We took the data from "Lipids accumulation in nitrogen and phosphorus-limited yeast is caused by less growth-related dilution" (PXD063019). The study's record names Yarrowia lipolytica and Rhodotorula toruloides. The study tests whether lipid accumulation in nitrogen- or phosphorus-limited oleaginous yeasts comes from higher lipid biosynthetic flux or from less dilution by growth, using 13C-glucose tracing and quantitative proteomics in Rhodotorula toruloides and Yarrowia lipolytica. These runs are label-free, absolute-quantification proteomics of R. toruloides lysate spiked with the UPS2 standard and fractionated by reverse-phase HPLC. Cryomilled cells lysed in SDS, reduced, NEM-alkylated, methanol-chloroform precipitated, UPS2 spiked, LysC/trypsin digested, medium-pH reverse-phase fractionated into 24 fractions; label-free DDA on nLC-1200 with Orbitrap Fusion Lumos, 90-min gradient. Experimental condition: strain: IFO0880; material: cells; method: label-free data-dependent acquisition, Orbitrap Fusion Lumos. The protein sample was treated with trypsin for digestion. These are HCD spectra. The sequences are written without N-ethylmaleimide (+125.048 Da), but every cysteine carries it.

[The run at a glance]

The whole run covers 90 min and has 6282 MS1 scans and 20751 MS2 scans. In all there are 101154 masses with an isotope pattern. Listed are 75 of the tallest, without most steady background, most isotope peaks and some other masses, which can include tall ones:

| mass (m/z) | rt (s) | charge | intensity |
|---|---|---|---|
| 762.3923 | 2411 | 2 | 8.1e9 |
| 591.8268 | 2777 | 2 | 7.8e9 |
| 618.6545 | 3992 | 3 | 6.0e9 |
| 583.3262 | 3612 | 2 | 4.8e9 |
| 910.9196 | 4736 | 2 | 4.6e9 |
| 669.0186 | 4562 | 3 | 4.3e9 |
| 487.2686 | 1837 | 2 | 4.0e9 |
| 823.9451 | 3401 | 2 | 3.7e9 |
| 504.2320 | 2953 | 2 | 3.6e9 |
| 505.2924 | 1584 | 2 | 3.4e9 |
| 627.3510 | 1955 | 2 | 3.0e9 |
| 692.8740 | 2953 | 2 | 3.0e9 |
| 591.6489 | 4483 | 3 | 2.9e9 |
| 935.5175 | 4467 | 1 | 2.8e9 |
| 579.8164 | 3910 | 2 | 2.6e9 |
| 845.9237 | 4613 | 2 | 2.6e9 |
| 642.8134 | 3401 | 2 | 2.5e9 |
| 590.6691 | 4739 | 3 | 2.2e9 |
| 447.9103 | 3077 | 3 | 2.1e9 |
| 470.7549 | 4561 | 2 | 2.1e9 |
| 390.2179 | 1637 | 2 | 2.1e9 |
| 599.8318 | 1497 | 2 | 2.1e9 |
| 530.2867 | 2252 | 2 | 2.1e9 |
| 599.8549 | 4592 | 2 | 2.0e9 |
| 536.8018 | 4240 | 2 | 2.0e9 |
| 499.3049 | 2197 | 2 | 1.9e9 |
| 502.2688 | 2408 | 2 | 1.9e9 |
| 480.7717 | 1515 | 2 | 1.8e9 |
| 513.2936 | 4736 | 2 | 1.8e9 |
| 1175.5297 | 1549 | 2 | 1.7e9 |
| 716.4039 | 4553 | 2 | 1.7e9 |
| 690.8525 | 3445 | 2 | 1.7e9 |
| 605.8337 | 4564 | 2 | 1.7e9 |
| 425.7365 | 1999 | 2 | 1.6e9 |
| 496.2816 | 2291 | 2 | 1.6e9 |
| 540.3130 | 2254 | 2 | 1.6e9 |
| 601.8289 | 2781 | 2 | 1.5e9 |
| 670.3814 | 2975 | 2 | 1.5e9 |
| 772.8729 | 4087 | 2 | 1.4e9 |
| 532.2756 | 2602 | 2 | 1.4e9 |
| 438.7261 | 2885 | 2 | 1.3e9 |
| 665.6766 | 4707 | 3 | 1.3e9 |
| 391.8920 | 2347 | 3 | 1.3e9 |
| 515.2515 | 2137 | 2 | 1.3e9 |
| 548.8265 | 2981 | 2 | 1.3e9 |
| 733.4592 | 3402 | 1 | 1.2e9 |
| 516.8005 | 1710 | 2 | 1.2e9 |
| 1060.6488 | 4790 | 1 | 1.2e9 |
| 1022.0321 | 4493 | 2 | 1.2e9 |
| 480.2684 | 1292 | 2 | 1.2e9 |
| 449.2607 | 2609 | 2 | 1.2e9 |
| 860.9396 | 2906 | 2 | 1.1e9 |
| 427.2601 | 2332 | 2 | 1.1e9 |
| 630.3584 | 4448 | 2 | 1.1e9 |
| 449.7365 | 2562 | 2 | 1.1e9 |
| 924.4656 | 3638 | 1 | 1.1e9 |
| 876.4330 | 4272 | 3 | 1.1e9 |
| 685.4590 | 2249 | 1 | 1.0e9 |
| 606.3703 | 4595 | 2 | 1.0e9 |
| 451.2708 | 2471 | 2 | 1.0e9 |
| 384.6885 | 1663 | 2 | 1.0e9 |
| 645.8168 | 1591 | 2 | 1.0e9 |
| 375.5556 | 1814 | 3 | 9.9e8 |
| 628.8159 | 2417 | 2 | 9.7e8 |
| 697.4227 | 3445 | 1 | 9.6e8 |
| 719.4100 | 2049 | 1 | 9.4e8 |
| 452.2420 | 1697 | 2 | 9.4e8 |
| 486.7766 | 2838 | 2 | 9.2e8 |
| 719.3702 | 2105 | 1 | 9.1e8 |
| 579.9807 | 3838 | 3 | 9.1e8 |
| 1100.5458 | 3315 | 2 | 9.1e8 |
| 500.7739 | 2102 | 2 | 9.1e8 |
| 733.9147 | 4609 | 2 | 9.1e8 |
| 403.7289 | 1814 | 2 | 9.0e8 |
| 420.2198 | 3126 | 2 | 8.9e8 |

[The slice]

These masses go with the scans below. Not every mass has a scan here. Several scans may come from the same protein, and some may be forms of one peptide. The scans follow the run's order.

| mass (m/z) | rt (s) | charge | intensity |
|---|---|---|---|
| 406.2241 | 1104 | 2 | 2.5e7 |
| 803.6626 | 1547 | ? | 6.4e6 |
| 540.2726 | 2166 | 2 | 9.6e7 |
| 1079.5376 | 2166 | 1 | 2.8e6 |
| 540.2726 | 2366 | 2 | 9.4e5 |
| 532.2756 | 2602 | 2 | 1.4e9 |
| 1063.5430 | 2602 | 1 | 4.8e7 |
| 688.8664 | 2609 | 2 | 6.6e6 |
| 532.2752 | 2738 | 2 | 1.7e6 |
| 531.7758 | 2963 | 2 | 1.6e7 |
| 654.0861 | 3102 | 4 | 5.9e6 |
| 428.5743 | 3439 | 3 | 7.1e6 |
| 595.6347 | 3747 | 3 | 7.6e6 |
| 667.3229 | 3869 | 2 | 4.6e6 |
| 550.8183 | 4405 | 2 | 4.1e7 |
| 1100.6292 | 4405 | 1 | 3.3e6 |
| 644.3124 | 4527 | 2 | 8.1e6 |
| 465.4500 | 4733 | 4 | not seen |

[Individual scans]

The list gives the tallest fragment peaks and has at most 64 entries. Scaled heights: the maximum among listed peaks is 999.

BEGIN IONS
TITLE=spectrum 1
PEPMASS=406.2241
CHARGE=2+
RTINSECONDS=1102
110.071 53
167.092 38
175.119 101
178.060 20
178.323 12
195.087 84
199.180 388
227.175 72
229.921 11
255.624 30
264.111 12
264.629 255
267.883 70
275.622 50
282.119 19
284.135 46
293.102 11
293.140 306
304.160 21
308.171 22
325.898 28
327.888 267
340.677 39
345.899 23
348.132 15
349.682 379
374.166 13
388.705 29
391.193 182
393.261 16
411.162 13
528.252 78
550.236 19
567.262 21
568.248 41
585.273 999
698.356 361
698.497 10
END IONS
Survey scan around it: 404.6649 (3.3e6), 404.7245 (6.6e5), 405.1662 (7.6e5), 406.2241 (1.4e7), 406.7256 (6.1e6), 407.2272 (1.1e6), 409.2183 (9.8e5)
Suggested sequence: ILGHSER, probability 0.99
Source protein: Triosephosphate isomerase (AAT19DRAFT_9300, A0A2T0A1U1)
Peak labels:
  110.071 imm H
  167.092 internal GH-CO
  175.119 y1
  195.087 internal GH
  199.180 a2
  227.175 b2
  255.624 y4-H2O++
  264.111 internal GHS-H2O
  264.629 y4++
  282.119 internal GHS
  284.135 y5-H2O++
  293.140 y5++
  304.160 y2
  308.171 internal LGH
  340.677 y6-H2O++
  349.682 y6++
  374.166 y3-NH3
  391.193 y3
  411.162 internal GHSE
  528.252 y4
  567.262 y5-H2O
  568.248 y5-NH3
  585.273 y5
  698.356 y6

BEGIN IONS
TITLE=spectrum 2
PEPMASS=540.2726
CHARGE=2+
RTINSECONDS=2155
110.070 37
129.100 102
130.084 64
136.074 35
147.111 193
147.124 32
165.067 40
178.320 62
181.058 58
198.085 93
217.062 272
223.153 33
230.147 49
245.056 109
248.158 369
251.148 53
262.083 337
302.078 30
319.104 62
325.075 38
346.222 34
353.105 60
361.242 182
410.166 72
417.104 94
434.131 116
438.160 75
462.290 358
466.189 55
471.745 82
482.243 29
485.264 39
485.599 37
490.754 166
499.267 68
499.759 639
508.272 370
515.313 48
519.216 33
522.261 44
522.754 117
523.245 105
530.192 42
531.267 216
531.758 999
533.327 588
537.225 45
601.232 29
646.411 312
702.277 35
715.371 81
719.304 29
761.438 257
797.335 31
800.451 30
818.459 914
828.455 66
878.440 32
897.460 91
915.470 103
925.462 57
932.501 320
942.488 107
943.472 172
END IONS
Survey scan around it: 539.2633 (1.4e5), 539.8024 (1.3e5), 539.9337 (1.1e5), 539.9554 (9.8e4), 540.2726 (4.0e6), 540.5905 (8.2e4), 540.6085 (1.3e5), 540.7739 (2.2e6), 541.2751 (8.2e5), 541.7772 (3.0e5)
Suggested sequence: M[Oxidation]NGDLATLTK, probability 0.99
Source protein: Triosephosphate isomerase (AAT19DRAFT_9300, A0A2T0A1U1)
Peak labels:
  129.100 y1-H2O
  130.084 y1-NH3
  147.111 y1
  198.085 b2-CH4SO
  230.147 y2-H2O
  245.056 b2-NH3
  248.158 y2
  262.083 b2
  302.078 b3-NH3
  319.104 b3
  361.242 y3
  417.104 b4-NH3
  434.131 b4
  462.290 y4
  508.272 p-CH4SO++
  515.313 y5-H2O
  530.192 b5-NH3
  531.267 p-H2O++
  531.758 p-NH3++
  533.327 y5
  601.232 b6-NH3
  646.411 y6
  702.277 b7-NH3
  719.304 b7
  761.438 y7
  800.451 y8-H2O
  818.459 y8
  915.470 y9-NH3
  932.501 y9

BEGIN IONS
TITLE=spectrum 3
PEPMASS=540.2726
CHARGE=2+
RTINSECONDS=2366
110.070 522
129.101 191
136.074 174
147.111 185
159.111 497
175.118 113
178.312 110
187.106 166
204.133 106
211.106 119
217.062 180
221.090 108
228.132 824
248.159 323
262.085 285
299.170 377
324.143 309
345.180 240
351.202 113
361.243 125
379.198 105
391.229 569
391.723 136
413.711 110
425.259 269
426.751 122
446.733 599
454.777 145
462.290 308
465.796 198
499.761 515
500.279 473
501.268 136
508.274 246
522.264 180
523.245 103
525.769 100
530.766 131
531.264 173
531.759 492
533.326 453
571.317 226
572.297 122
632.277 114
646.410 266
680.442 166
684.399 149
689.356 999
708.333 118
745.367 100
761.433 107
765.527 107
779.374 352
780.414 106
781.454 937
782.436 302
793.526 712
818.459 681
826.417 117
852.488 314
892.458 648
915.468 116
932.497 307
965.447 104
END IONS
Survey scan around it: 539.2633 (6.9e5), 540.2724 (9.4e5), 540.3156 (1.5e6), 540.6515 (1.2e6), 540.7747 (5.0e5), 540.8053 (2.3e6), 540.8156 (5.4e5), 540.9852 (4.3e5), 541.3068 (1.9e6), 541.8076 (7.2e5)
The same precursor as scan 2, but 4 min later. Recurring here: scan 2's y2, y3, y4, y5, y6, y7, y8 and y9.
Suggested sequence: M[Oxidation]NGDLATLTK, probability 0.99
Source protein: Triosephosphate isomerase (AAT19DRAFT_9300, A0A2T0A1U1)
Peak labels:
  129.101 y1-H2O
  147.111 y1
  248.159 y2
  262.085 b2
  361.243 y3
  462.290 y4
  508.274 p-CH4SO++
  531.264 p-H2O++
  531.759 p-NH3++
  533.326 y5
  646.410 y6
  761.433 y7
  818.459 y8
  915.468 y9-NH3
  932.497 y9

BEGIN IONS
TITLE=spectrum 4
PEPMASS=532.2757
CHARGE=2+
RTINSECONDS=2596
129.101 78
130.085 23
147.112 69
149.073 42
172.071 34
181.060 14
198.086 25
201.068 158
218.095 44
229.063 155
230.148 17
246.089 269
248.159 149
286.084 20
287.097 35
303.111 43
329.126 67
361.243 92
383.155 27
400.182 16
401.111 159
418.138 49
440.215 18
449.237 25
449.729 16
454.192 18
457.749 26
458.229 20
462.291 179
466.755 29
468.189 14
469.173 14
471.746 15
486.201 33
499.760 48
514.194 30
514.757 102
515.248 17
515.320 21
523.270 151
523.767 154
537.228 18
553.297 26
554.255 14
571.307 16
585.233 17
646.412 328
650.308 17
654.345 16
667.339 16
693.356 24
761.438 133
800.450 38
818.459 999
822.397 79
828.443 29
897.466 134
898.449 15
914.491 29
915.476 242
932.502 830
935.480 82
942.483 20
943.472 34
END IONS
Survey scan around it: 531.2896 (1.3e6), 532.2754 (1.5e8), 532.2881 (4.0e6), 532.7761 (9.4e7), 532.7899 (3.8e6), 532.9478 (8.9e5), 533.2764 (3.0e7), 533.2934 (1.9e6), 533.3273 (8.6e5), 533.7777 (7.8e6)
Relative to scan 2, the neutral mass is about 15.99 Da lighter. The peaks in common include that scan's y1, y2, y3, y4, y6, y7, y8 and y9. Moved by the same mass: that scan's b2 to 246.089, b3 to 303.111, b4 to 418.138.
Suggested sequence: MNGDLATLTK, probability 0.99
Source protein: Triosephosphate isomerase (AAT19DRAFT_9300, A0A2T0A1U1)
Peak labels:
  129.101 y1-H2O
  130.085 y1-NH3
  147.112 y1
  172.071 internal NG
  218.095 a2
  229.063 b2-NH3
  230.148 y2-H2O
  246.089 b2
  248.159 y2
  286.084 b3-NH3
  287.097 internal NGD
  303.111 b3
  361.243 y3
  400.182 internal NGDL
  401.111 b4-NH3
  418.138 b4
  457.749 y9-H2O++
  462.291 y4
  466.755 y9++
  514.194 b5-NH3
  515.320 y5-H2O
  523.270 p-H2O++
  523.767 p-NH3++
  585.233 b6-NH3
  646.412 y6
  761.438 y7
  800.450 y8-H2O
  818.459 y8
  914.491 y9-H2O
  915.476 y9-NH3
  932.502 y9

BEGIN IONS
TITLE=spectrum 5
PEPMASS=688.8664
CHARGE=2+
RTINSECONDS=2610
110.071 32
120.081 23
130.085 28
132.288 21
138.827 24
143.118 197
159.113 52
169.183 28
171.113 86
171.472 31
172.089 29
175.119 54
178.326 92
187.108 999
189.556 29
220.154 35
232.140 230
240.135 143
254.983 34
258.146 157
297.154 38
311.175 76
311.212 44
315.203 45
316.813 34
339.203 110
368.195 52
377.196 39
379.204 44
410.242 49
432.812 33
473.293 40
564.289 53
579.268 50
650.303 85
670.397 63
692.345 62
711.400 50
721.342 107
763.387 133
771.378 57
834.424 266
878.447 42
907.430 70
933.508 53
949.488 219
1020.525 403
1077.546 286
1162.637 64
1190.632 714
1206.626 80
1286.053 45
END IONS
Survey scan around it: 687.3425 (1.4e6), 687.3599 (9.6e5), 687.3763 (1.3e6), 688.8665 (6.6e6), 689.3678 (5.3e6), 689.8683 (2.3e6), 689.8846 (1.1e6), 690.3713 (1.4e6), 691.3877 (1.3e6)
Suggested sequence: GISVAAQNAHQLPA, probability 0.99
Source protein: Triosephosphate isomerase (AAT19DRAFT_9300, A0A2T0A1U1)
Peak labels:
  110.071 imm H
  143.118 a2
  171.113 b2
  187.108 y2
  240.135 b3-H2O
  258.146 b3
  339.203 b4-H2O
  410.242 b5-H2O
  878.447 y8
  949.488 b10
  1020.525 y10
  1077.546 b11
  1162.637 a12
  1190.632 b12
  1206.626 y12

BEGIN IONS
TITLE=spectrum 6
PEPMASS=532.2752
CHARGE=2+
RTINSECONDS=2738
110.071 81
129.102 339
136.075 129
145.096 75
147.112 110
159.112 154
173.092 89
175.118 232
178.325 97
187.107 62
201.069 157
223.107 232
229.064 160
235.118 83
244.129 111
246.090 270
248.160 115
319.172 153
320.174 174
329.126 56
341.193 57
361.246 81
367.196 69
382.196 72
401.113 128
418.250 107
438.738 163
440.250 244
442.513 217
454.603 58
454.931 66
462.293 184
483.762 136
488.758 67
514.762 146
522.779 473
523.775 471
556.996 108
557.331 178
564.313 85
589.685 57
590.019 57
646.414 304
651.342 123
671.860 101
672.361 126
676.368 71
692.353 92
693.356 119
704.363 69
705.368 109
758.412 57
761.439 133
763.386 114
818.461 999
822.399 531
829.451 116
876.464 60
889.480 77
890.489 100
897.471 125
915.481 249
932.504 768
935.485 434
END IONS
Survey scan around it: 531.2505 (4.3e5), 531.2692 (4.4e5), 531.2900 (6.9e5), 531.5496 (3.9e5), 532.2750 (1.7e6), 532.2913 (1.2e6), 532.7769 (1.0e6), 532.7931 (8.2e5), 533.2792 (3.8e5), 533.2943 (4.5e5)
The same precursor as scan 4, but 2 min later. Shared peaks include scan 4's y1, y2, y3, y4, y6, y7, y8 and y9.
Suggested sequence: MNGDLATLTK, probability 0.99
Source protein: Triosephosphate isomerase (AAT19DRAFT_9300, A0A2T0A1U1)
Peak labels:
  129.102 y1-H2O
  147.112 y1
  229.064 b2-NH3
  246.090 b2
  248.160 y2
  361.246 y3
  401.113 b4-NH3
  462.293 y4
  646.414 y6
  761.439 y7
  818.461 y8
  915.481 y9-NH3
  932.504 y9

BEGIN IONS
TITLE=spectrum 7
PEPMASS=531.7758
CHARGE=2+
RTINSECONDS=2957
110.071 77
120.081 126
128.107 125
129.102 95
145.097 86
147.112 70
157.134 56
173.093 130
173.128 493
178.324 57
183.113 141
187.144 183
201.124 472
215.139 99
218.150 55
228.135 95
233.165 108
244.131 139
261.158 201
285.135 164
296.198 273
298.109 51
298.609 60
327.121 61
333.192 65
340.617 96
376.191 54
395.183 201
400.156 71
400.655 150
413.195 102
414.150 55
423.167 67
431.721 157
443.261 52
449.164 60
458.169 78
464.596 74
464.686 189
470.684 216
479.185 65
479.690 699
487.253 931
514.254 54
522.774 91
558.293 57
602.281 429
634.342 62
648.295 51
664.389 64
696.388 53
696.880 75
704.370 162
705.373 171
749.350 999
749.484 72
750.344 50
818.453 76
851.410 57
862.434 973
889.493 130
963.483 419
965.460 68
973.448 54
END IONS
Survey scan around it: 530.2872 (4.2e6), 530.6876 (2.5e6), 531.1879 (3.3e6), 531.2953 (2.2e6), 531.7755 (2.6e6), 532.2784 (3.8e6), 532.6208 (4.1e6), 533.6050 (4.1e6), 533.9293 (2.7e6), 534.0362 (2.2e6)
Suggested sequence: VTIFDPENK, probability 0.98
Source protein: Vacuolar membrane protein (Rt10032_c18g6037, A0A511KNS4)
Peak labels:
  120.081 imm F
  129.102 y1-H2O
  147.112 y1
  173.128 a2
  183.113 b2-H2O
  187.144 internal TI-CO
  201.124 b2
  215.139 internal TI
  244.131 y4++
  261.158 y2
  296.198 b3-H2O
  376.191 internal IFD
  431.721 y7++
  487.253 y4
  522.774 p-H2O++
  558.293 b5-H2O
  602.281 y5
  749.350 y6
  862.434 y7
  963.483 y8

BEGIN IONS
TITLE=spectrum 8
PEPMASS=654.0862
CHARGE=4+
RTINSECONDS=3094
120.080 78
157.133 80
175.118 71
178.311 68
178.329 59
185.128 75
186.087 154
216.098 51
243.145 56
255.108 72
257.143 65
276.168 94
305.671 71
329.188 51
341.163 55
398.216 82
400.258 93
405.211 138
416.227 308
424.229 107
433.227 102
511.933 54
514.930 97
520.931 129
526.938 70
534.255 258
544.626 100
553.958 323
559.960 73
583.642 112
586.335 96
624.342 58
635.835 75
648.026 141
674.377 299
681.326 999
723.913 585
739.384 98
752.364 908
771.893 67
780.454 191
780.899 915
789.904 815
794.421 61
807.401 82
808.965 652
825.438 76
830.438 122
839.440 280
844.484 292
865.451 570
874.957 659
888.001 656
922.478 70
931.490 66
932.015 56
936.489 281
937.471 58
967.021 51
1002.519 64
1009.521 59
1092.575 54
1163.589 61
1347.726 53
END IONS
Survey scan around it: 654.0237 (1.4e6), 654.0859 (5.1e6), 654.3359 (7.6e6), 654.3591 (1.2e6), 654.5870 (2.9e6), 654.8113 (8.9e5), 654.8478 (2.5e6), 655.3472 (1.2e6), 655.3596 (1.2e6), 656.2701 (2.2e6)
Suggested sequence: RATSPPPSAGSKPDAGTVALAFEETR, probability 0.99
Source protein: BY PROTMAP: gi|472588286|gb|EMS25758.1| nucleoporin Pom152 [Rhodosporidium toruloides NP11] gi|647396073|emb|CDR38095.1| RHTO0S03e03422g1_1 [Rhodosporidium toruloides] (FGENESH: predicted gene_8.175, A0A0K3CFG7)
Peak labels:
  120.080 imm F
  157.133 internal AL-CO
  175.118 y1
  185.128 internal AL
  216.098 internal SAG
  257.143 b5++
  276.168 y2
  305.671 b6++
  329.188 b3
  341.163 y5++
  398.216 b4-H2O
  405.211 y3
  416.227 b4
  424.229 b9-H2O++
  433.227 b9++
  526.938 b17+++
  534.255 y4
  559.960 b18+++
  583.642 b19+++
  681.326 y5
  739.384 b16++
  752.364 y6
  780.899 b17-H2O++
  789.904 b17++
  794.421 b8
  830.438 b18-H2O++
  839.440 b18++
  865.451 b9
  874.957 b19++
  922.478 b10
  931.490 b20++
  936.489 y8
  967.021 b21++
  1002.519 y20++
  1009.521 b11

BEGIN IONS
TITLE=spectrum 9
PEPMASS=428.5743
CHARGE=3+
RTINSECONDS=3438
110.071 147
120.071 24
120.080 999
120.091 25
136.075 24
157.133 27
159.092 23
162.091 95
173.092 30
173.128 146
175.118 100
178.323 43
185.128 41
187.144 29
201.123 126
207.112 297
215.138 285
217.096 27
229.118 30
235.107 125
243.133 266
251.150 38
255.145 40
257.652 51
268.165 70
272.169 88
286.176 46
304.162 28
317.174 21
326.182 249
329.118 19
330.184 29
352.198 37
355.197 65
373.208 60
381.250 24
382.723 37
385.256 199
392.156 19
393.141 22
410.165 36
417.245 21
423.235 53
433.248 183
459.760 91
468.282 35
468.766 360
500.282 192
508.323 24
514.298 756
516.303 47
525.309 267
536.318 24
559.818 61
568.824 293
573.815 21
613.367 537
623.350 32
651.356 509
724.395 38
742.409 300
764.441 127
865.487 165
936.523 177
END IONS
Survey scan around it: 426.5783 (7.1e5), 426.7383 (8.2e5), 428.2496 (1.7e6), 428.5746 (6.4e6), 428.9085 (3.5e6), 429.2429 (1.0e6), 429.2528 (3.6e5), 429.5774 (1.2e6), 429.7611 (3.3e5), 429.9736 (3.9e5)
Suggested sequence: FSLATIHPIER, probability 0.99
Source protein: Smarcc1 protein (FGENESH: predicted gene_6.185, A0A0K3CFQ6)
Peak labels:
  110.071 imm H
  120.080 imm F
  157.133 internal LA-CO
  173.092 internal AT
  173.128 internal SL-CO
  175.118 y1
  185.128 internal LA
  187.144 internal TI-CO
  201.123 internal SL
  207.112 a2
  215.138 internal TI
  217.096 b2-H2O
  235.107 b2
  243.133 internal IE
  251.150 internal IH
  257.652 y4++
  268.165 internal LAT-H2O
  286.176 internal LAT
  304.162 y2
  317.174 y5-H2O++
  326.182 y5++
  330.184 b3-H2O
  352.198 internal TIH
  373.208 internal SLAT
  382.723 y6++
  417.245 y3
  423.235 internal ATIH
  433.248 y7++
  459.760 y8-H2O++
  468.766 y8++
  514.298 y4
  516.303 y9-H2O++
  525.309 y9++
  559.818 y10-H2O++
  568.824 y10++
  651.356 y5
  764.441 y6
  865.487 y7
  936.523 y8

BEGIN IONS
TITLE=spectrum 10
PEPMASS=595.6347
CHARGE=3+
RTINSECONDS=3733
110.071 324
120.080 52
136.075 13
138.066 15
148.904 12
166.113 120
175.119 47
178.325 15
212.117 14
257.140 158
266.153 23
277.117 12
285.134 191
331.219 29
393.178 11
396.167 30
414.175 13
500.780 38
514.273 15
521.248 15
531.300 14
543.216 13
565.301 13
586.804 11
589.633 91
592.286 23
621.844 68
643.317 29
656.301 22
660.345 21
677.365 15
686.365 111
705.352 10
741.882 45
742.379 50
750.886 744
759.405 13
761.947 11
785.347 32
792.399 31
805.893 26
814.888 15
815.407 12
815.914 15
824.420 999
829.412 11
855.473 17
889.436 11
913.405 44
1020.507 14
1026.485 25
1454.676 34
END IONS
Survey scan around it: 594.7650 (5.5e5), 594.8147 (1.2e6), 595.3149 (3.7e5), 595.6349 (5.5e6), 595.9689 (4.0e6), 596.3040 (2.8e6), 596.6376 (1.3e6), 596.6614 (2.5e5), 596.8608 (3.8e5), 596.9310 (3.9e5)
Suggested sequence: HFEELEQLVEAERR, probability 0.99
Source protein: Smarcc1 protein (FGENESH: predicted gene_6.185, A0A0K3CFQ6)
Peak labels:
  110.071 imm H
  120.080 imm F
  166.113 y2++
  175.119 y1
  257.140 a2
  266.153 y4++
  277.117 internal FE
  285.134 b2
  331.219 y2
  393.178 b6++
  396.167 b3-H2O
  414.175 b3
  500.780 y8++
  514.273 y4-NH3
  531.300 y4
  543.216 b4
  565.301 y9++
  589.633 p-H2O+++
  621.844 y10++
  643.317 y5-NH3
  656.301 b5
  660.345 y5
  677.365 y11-H2O++
  686.365 y11++
  741.882 y12-H2O++
  742.379 y6-NH3
  750.886 y12++
  759.405 y6
  785.347 b6
  805.893 b13++
  815.407 y13-H2O++
  815.914 y13-NH3++
  824.420 y13++
  855.473 y7-NH3
  913.405 b7
  1026.485 b8
  1454.676 b12

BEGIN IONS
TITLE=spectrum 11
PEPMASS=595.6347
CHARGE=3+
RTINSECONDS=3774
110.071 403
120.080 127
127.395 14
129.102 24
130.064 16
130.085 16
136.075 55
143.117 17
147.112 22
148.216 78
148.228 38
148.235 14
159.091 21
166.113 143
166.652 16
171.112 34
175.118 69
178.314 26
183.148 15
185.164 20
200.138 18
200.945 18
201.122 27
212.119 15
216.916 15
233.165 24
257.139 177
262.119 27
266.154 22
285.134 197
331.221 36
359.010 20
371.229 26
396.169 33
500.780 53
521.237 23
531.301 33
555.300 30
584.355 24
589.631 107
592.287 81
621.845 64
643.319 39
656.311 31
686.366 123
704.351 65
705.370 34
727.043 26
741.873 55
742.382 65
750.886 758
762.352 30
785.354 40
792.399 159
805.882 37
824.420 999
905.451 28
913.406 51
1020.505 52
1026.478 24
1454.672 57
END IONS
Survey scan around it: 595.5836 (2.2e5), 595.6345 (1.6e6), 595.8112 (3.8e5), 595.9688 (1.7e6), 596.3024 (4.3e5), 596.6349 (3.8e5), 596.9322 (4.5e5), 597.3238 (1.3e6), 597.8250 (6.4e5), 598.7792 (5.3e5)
The same precursor as scan 10. Shared peaks include scan 10's y2++, y4, y4++, y8++, y10++, y11++, y12++ and y13++.
Suggested sequence: HFEELEQLVEAERR, probability 0.99
Source protein: Smarcc1 protein (FGENESH: predicted gene_6.185, A0A0K3CFQ6)
Peak labels:
  110.071 imm H
  120.080 imm F
  166.113 y2++
  175.118 y1
  257.139 a2
  266.154 y4++
  285.134 b2
  331.221 y2
  396.169 b3-H2O
  500.780 y8++
  531.301 y4
  589.631 p-H2O+++
  621.845 y10++
  643.319 y5-NH3
  656.311 b5
  686.366 y11++
  741.873 y12-H2O++
  742.382 y6-NH3
  750.886 y12++
  785.354 b6
  805.882 b13++
  824.420 y13++
  913.406 b7
  1026.478 b8
  1454.672 b12

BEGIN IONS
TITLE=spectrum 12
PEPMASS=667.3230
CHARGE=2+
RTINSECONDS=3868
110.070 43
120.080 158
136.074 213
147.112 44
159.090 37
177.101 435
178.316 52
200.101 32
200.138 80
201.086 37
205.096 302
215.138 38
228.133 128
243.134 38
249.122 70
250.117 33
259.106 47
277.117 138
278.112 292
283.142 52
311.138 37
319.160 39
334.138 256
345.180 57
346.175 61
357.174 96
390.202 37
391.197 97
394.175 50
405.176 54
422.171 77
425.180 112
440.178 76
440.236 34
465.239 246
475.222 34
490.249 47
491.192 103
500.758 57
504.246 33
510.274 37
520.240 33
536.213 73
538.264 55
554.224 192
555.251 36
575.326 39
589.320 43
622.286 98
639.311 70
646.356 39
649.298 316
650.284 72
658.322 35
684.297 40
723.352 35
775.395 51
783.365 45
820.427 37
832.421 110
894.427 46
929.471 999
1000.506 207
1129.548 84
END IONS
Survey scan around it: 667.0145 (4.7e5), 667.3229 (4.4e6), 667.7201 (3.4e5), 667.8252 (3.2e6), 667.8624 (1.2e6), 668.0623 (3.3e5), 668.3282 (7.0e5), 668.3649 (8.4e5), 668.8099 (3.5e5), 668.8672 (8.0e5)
Suggested sequence: GFEAPGWVDEVK, probability 0.99
Source protein: BY PROTMAP: gi|472584633|gb|EMS22219.1| MFS multidrug transporter [Rhodosporidium toruloides NP11] gi|647399261|emb|CDR43827.1| RHTO0S08e06480g1_1 [Rhodosporidium toruloides] (FGENESH: predicted gene_5.524, A0A0K3CDW8)
Peak labels:
  120.080 imm F
  147.112 y1
  159.090 imm W
  177.101 a2
  201.086 internal EA
  205.096 b2
  249.122 internal FE-CO
  259.106 internal FE-H2O
  277.117 internal FE
  334.138 b3
  405.176 b4
  465.239 y8++
  490.249 y4
  500.758 y9++
  555.251 internal PGWVD
  589.320 y5
  658.322 p-H2O++
  684.297 internal PGWVDE
  775.395 y6
  832.421 y7
  929.471 y8
  1000.506 y9
  1129.548 y10

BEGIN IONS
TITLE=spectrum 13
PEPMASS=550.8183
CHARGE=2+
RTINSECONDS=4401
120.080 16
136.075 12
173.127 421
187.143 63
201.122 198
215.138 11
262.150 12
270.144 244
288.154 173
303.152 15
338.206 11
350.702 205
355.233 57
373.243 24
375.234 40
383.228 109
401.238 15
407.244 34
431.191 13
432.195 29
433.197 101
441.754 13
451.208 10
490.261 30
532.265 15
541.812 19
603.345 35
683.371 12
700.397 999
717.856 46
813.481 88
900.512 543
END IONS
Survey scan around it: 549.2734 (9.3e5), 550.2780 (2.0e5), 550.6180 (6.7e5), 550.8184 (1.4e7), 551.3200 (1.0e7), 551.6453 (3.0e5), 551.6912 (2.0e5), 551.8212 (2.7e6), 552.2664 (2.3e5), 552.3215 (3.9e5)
Suggested sequence: ISSLPGSSKPK, probability 0.90
Source protein: RHTO0S04e00188g1_1 (RHTO0S_04e00188g, A0A061AN85)
Peak labels:
  173.127 a2
  201.122 b2
  270.144 b3-H2O
  288.154 b3
  350.702 y7++
  355.233 y3-NH3
  373.243 a4
  383.228 b4-H2O
  401.238 b4
  407.244 y8++
  441.754 y9-H2O++
  541.812 p-H2O++
  603.345 y6
  683.371 y7-NH3
  700.397 y7
  813.481 y8
  900.512 y9

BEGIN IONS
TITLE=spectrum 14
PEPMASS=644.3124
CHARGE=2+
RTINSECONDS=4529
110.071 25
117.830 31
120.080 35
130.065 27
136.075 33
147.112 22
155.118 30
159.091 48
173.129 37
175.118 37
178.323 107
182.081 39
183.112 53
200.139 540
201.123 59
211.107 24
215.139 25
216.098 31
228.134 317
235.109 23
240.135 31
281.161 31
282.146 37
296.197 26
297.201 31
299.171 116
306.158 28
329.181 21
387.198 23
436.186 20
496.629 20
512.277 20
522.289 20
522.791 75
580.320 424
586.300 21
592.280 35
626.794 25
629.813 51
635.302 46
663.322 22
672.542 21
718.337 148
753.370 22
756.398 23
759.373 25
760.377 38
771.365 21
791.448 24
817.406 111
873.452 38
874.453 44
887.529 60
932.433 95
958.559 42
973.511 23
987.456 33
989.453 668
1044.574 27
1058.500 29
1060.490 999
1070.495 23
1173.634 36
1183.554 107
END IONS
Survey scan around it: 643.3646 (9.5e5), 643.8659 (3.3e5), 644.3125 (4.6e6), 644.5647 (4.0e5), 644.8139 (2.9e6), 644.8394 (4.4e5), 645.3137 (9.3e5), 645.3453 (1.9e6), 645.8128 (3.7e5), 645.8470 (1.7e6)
Suggested sequence: NLAGDVCAIMR, probability 0.99
Source protein: Smarcc1 protein (FGENESH: predicted gene_6.185, A0A0K3CFQ6)
Peak labels:
  175.118 y1
  200.139 a2
  211.107 b2-NH3
  228.134 b2
  281.161 b3-H2O
  282.146 b3-NH3
  299.171 b3
  306.158 y2
  635.302 p-H2O++
  718.337 y5
  817.406 y6
  932.433 y7
  989.453 y8
  1060.490 y9

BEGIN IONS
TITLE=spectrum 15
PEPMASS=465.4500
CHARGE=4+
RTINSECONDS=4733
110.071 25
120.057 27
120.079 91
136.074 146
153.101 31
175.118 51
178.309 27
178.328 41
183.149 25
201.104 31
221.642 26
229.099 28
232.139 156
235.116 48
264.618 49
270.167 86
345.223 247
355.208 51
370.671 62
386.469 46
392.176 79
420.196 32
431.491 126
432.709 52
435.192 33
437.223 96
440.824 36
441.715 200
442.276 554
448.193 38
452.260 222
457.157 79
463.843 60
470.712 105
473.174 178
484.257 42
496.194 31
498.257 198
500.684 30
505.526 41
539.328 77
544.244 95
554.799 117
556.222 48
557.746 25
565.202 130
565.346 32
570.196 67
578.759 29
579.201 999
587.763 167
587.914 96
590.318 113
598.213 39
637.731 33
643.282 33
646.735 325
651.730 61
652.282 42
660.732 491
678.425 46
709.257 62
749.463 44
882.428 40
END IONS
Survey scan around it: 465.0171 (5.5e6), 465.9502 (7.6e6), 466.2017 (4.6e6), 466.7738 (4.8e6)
Suggested sequence: not identified

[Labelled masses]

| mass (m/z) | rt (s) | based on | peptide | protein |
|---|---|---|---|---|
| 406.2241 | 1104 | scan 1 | ILGHSER | Triosephosphate isomerase (A0A2T0A1U1) |
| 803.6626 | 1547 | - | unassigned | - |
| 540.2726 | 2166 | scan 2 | M[Oxidation]NGDLATLTK | Triosephosphate isomerase (A0A2T0A1U1) |
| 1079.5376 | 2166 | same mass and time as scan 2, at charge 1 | M[Oxidation]NGDLATLTK | Triosephosphate isomerase (A0A2T0A1U1) |
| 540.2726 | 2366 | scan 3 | M[Oxidation]NGDLATLTK | Triosephosphate isomerase (A0A2T0A1U1) |
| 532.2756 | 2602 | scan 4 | MNGDLATLTK | Triosephosphate isomerase (A0A2T0A1U1) |
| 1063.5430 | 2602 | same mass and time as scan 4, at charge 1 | MNGDLATLTK | Triosephosphate isomerase (A0A2T0A1U1) |
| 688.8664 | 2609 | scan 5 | GISVAAQNAHQLPA | Triosephosphate isomerase (A0A2T0A1U1) |
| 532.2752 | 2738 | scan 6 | MNGDLATLTK | Triosephosphate isomerase (A0A2T0A1U1) |
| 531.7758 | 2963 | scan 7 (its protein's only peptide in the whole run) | VTIFDPENK | Vacuolar membrane protein (A0A511KNS4) (rests on one peptide) |
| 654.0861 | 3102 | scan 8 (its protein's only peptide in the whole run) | RATSPPPSAGSKPDAGTVALAFEETR | BY PROTMAP: gi|472588286|gb|EMS25758.1| nucleoporin Pom152 [Rhodosporidium toruloides NP11] gi|647396073|emb|CDR38095.1| RHTO0S03e03422g1_1 [Rhodosporidium toruloides] (A0A0K3CFG7) (rests on one peptide) |
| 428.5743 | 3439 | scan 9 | FSLATIHPIER | Smarcc1 protein (A0A0K3CFQ6) |
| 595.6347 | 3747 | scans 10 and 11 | HFEELEQLVEAERR | Smarcc1 protein (A0A0K3CFQ6) |
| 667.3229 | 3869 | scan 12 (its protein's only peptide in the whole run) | GFEAPGWVDEVK | BY PROTMAP: gi|472584633|gb|EMS22219.1| MFS multidrug transporter [Rhodosporidium toruloides NP11] gi|647399261|emb|CDR43827.1| RHTO0S08e06480g1_1 [Rhodosporidium toruloides] (A0A0K3CDW8) (rests on one peptide) |
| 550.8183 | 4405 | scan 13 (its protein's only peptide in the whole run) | ISSLPGSSKPK | RHTO0S04e00188g1_1 (A0A061AN85) (rests on one peptide) |
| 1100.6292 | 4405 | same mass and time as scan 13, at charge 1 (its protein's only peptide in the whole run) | ISSLPGSSKPK | RHTO0S04e00188g1_1 (A0A061AN85) (rests on one peptide) |
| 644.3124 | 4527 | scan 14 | NLAGDVCAIMR | Smarcc1 protein (A0A0K3CFQ6) |
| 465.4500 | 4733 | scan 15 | unassigned | - |

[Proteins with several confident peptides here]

- Scans 1, 2, 3, 4, 5 and 6: 3 peptides of Triosephosphate isomerase (AAT19DRAFT_9300, A0A2T0A1U1). These scans cover residues 13-22, 58-71 and 92-98 of its 259 residues.
- Scans 9, 10, 11 and 14: 3 peptides of Smarcc1 protein (FGENESH: predicted gene_6.185, A0A0K3CFQ6). These scans cover residues 111-121, 167-177 and 554-567 of its 643 residues.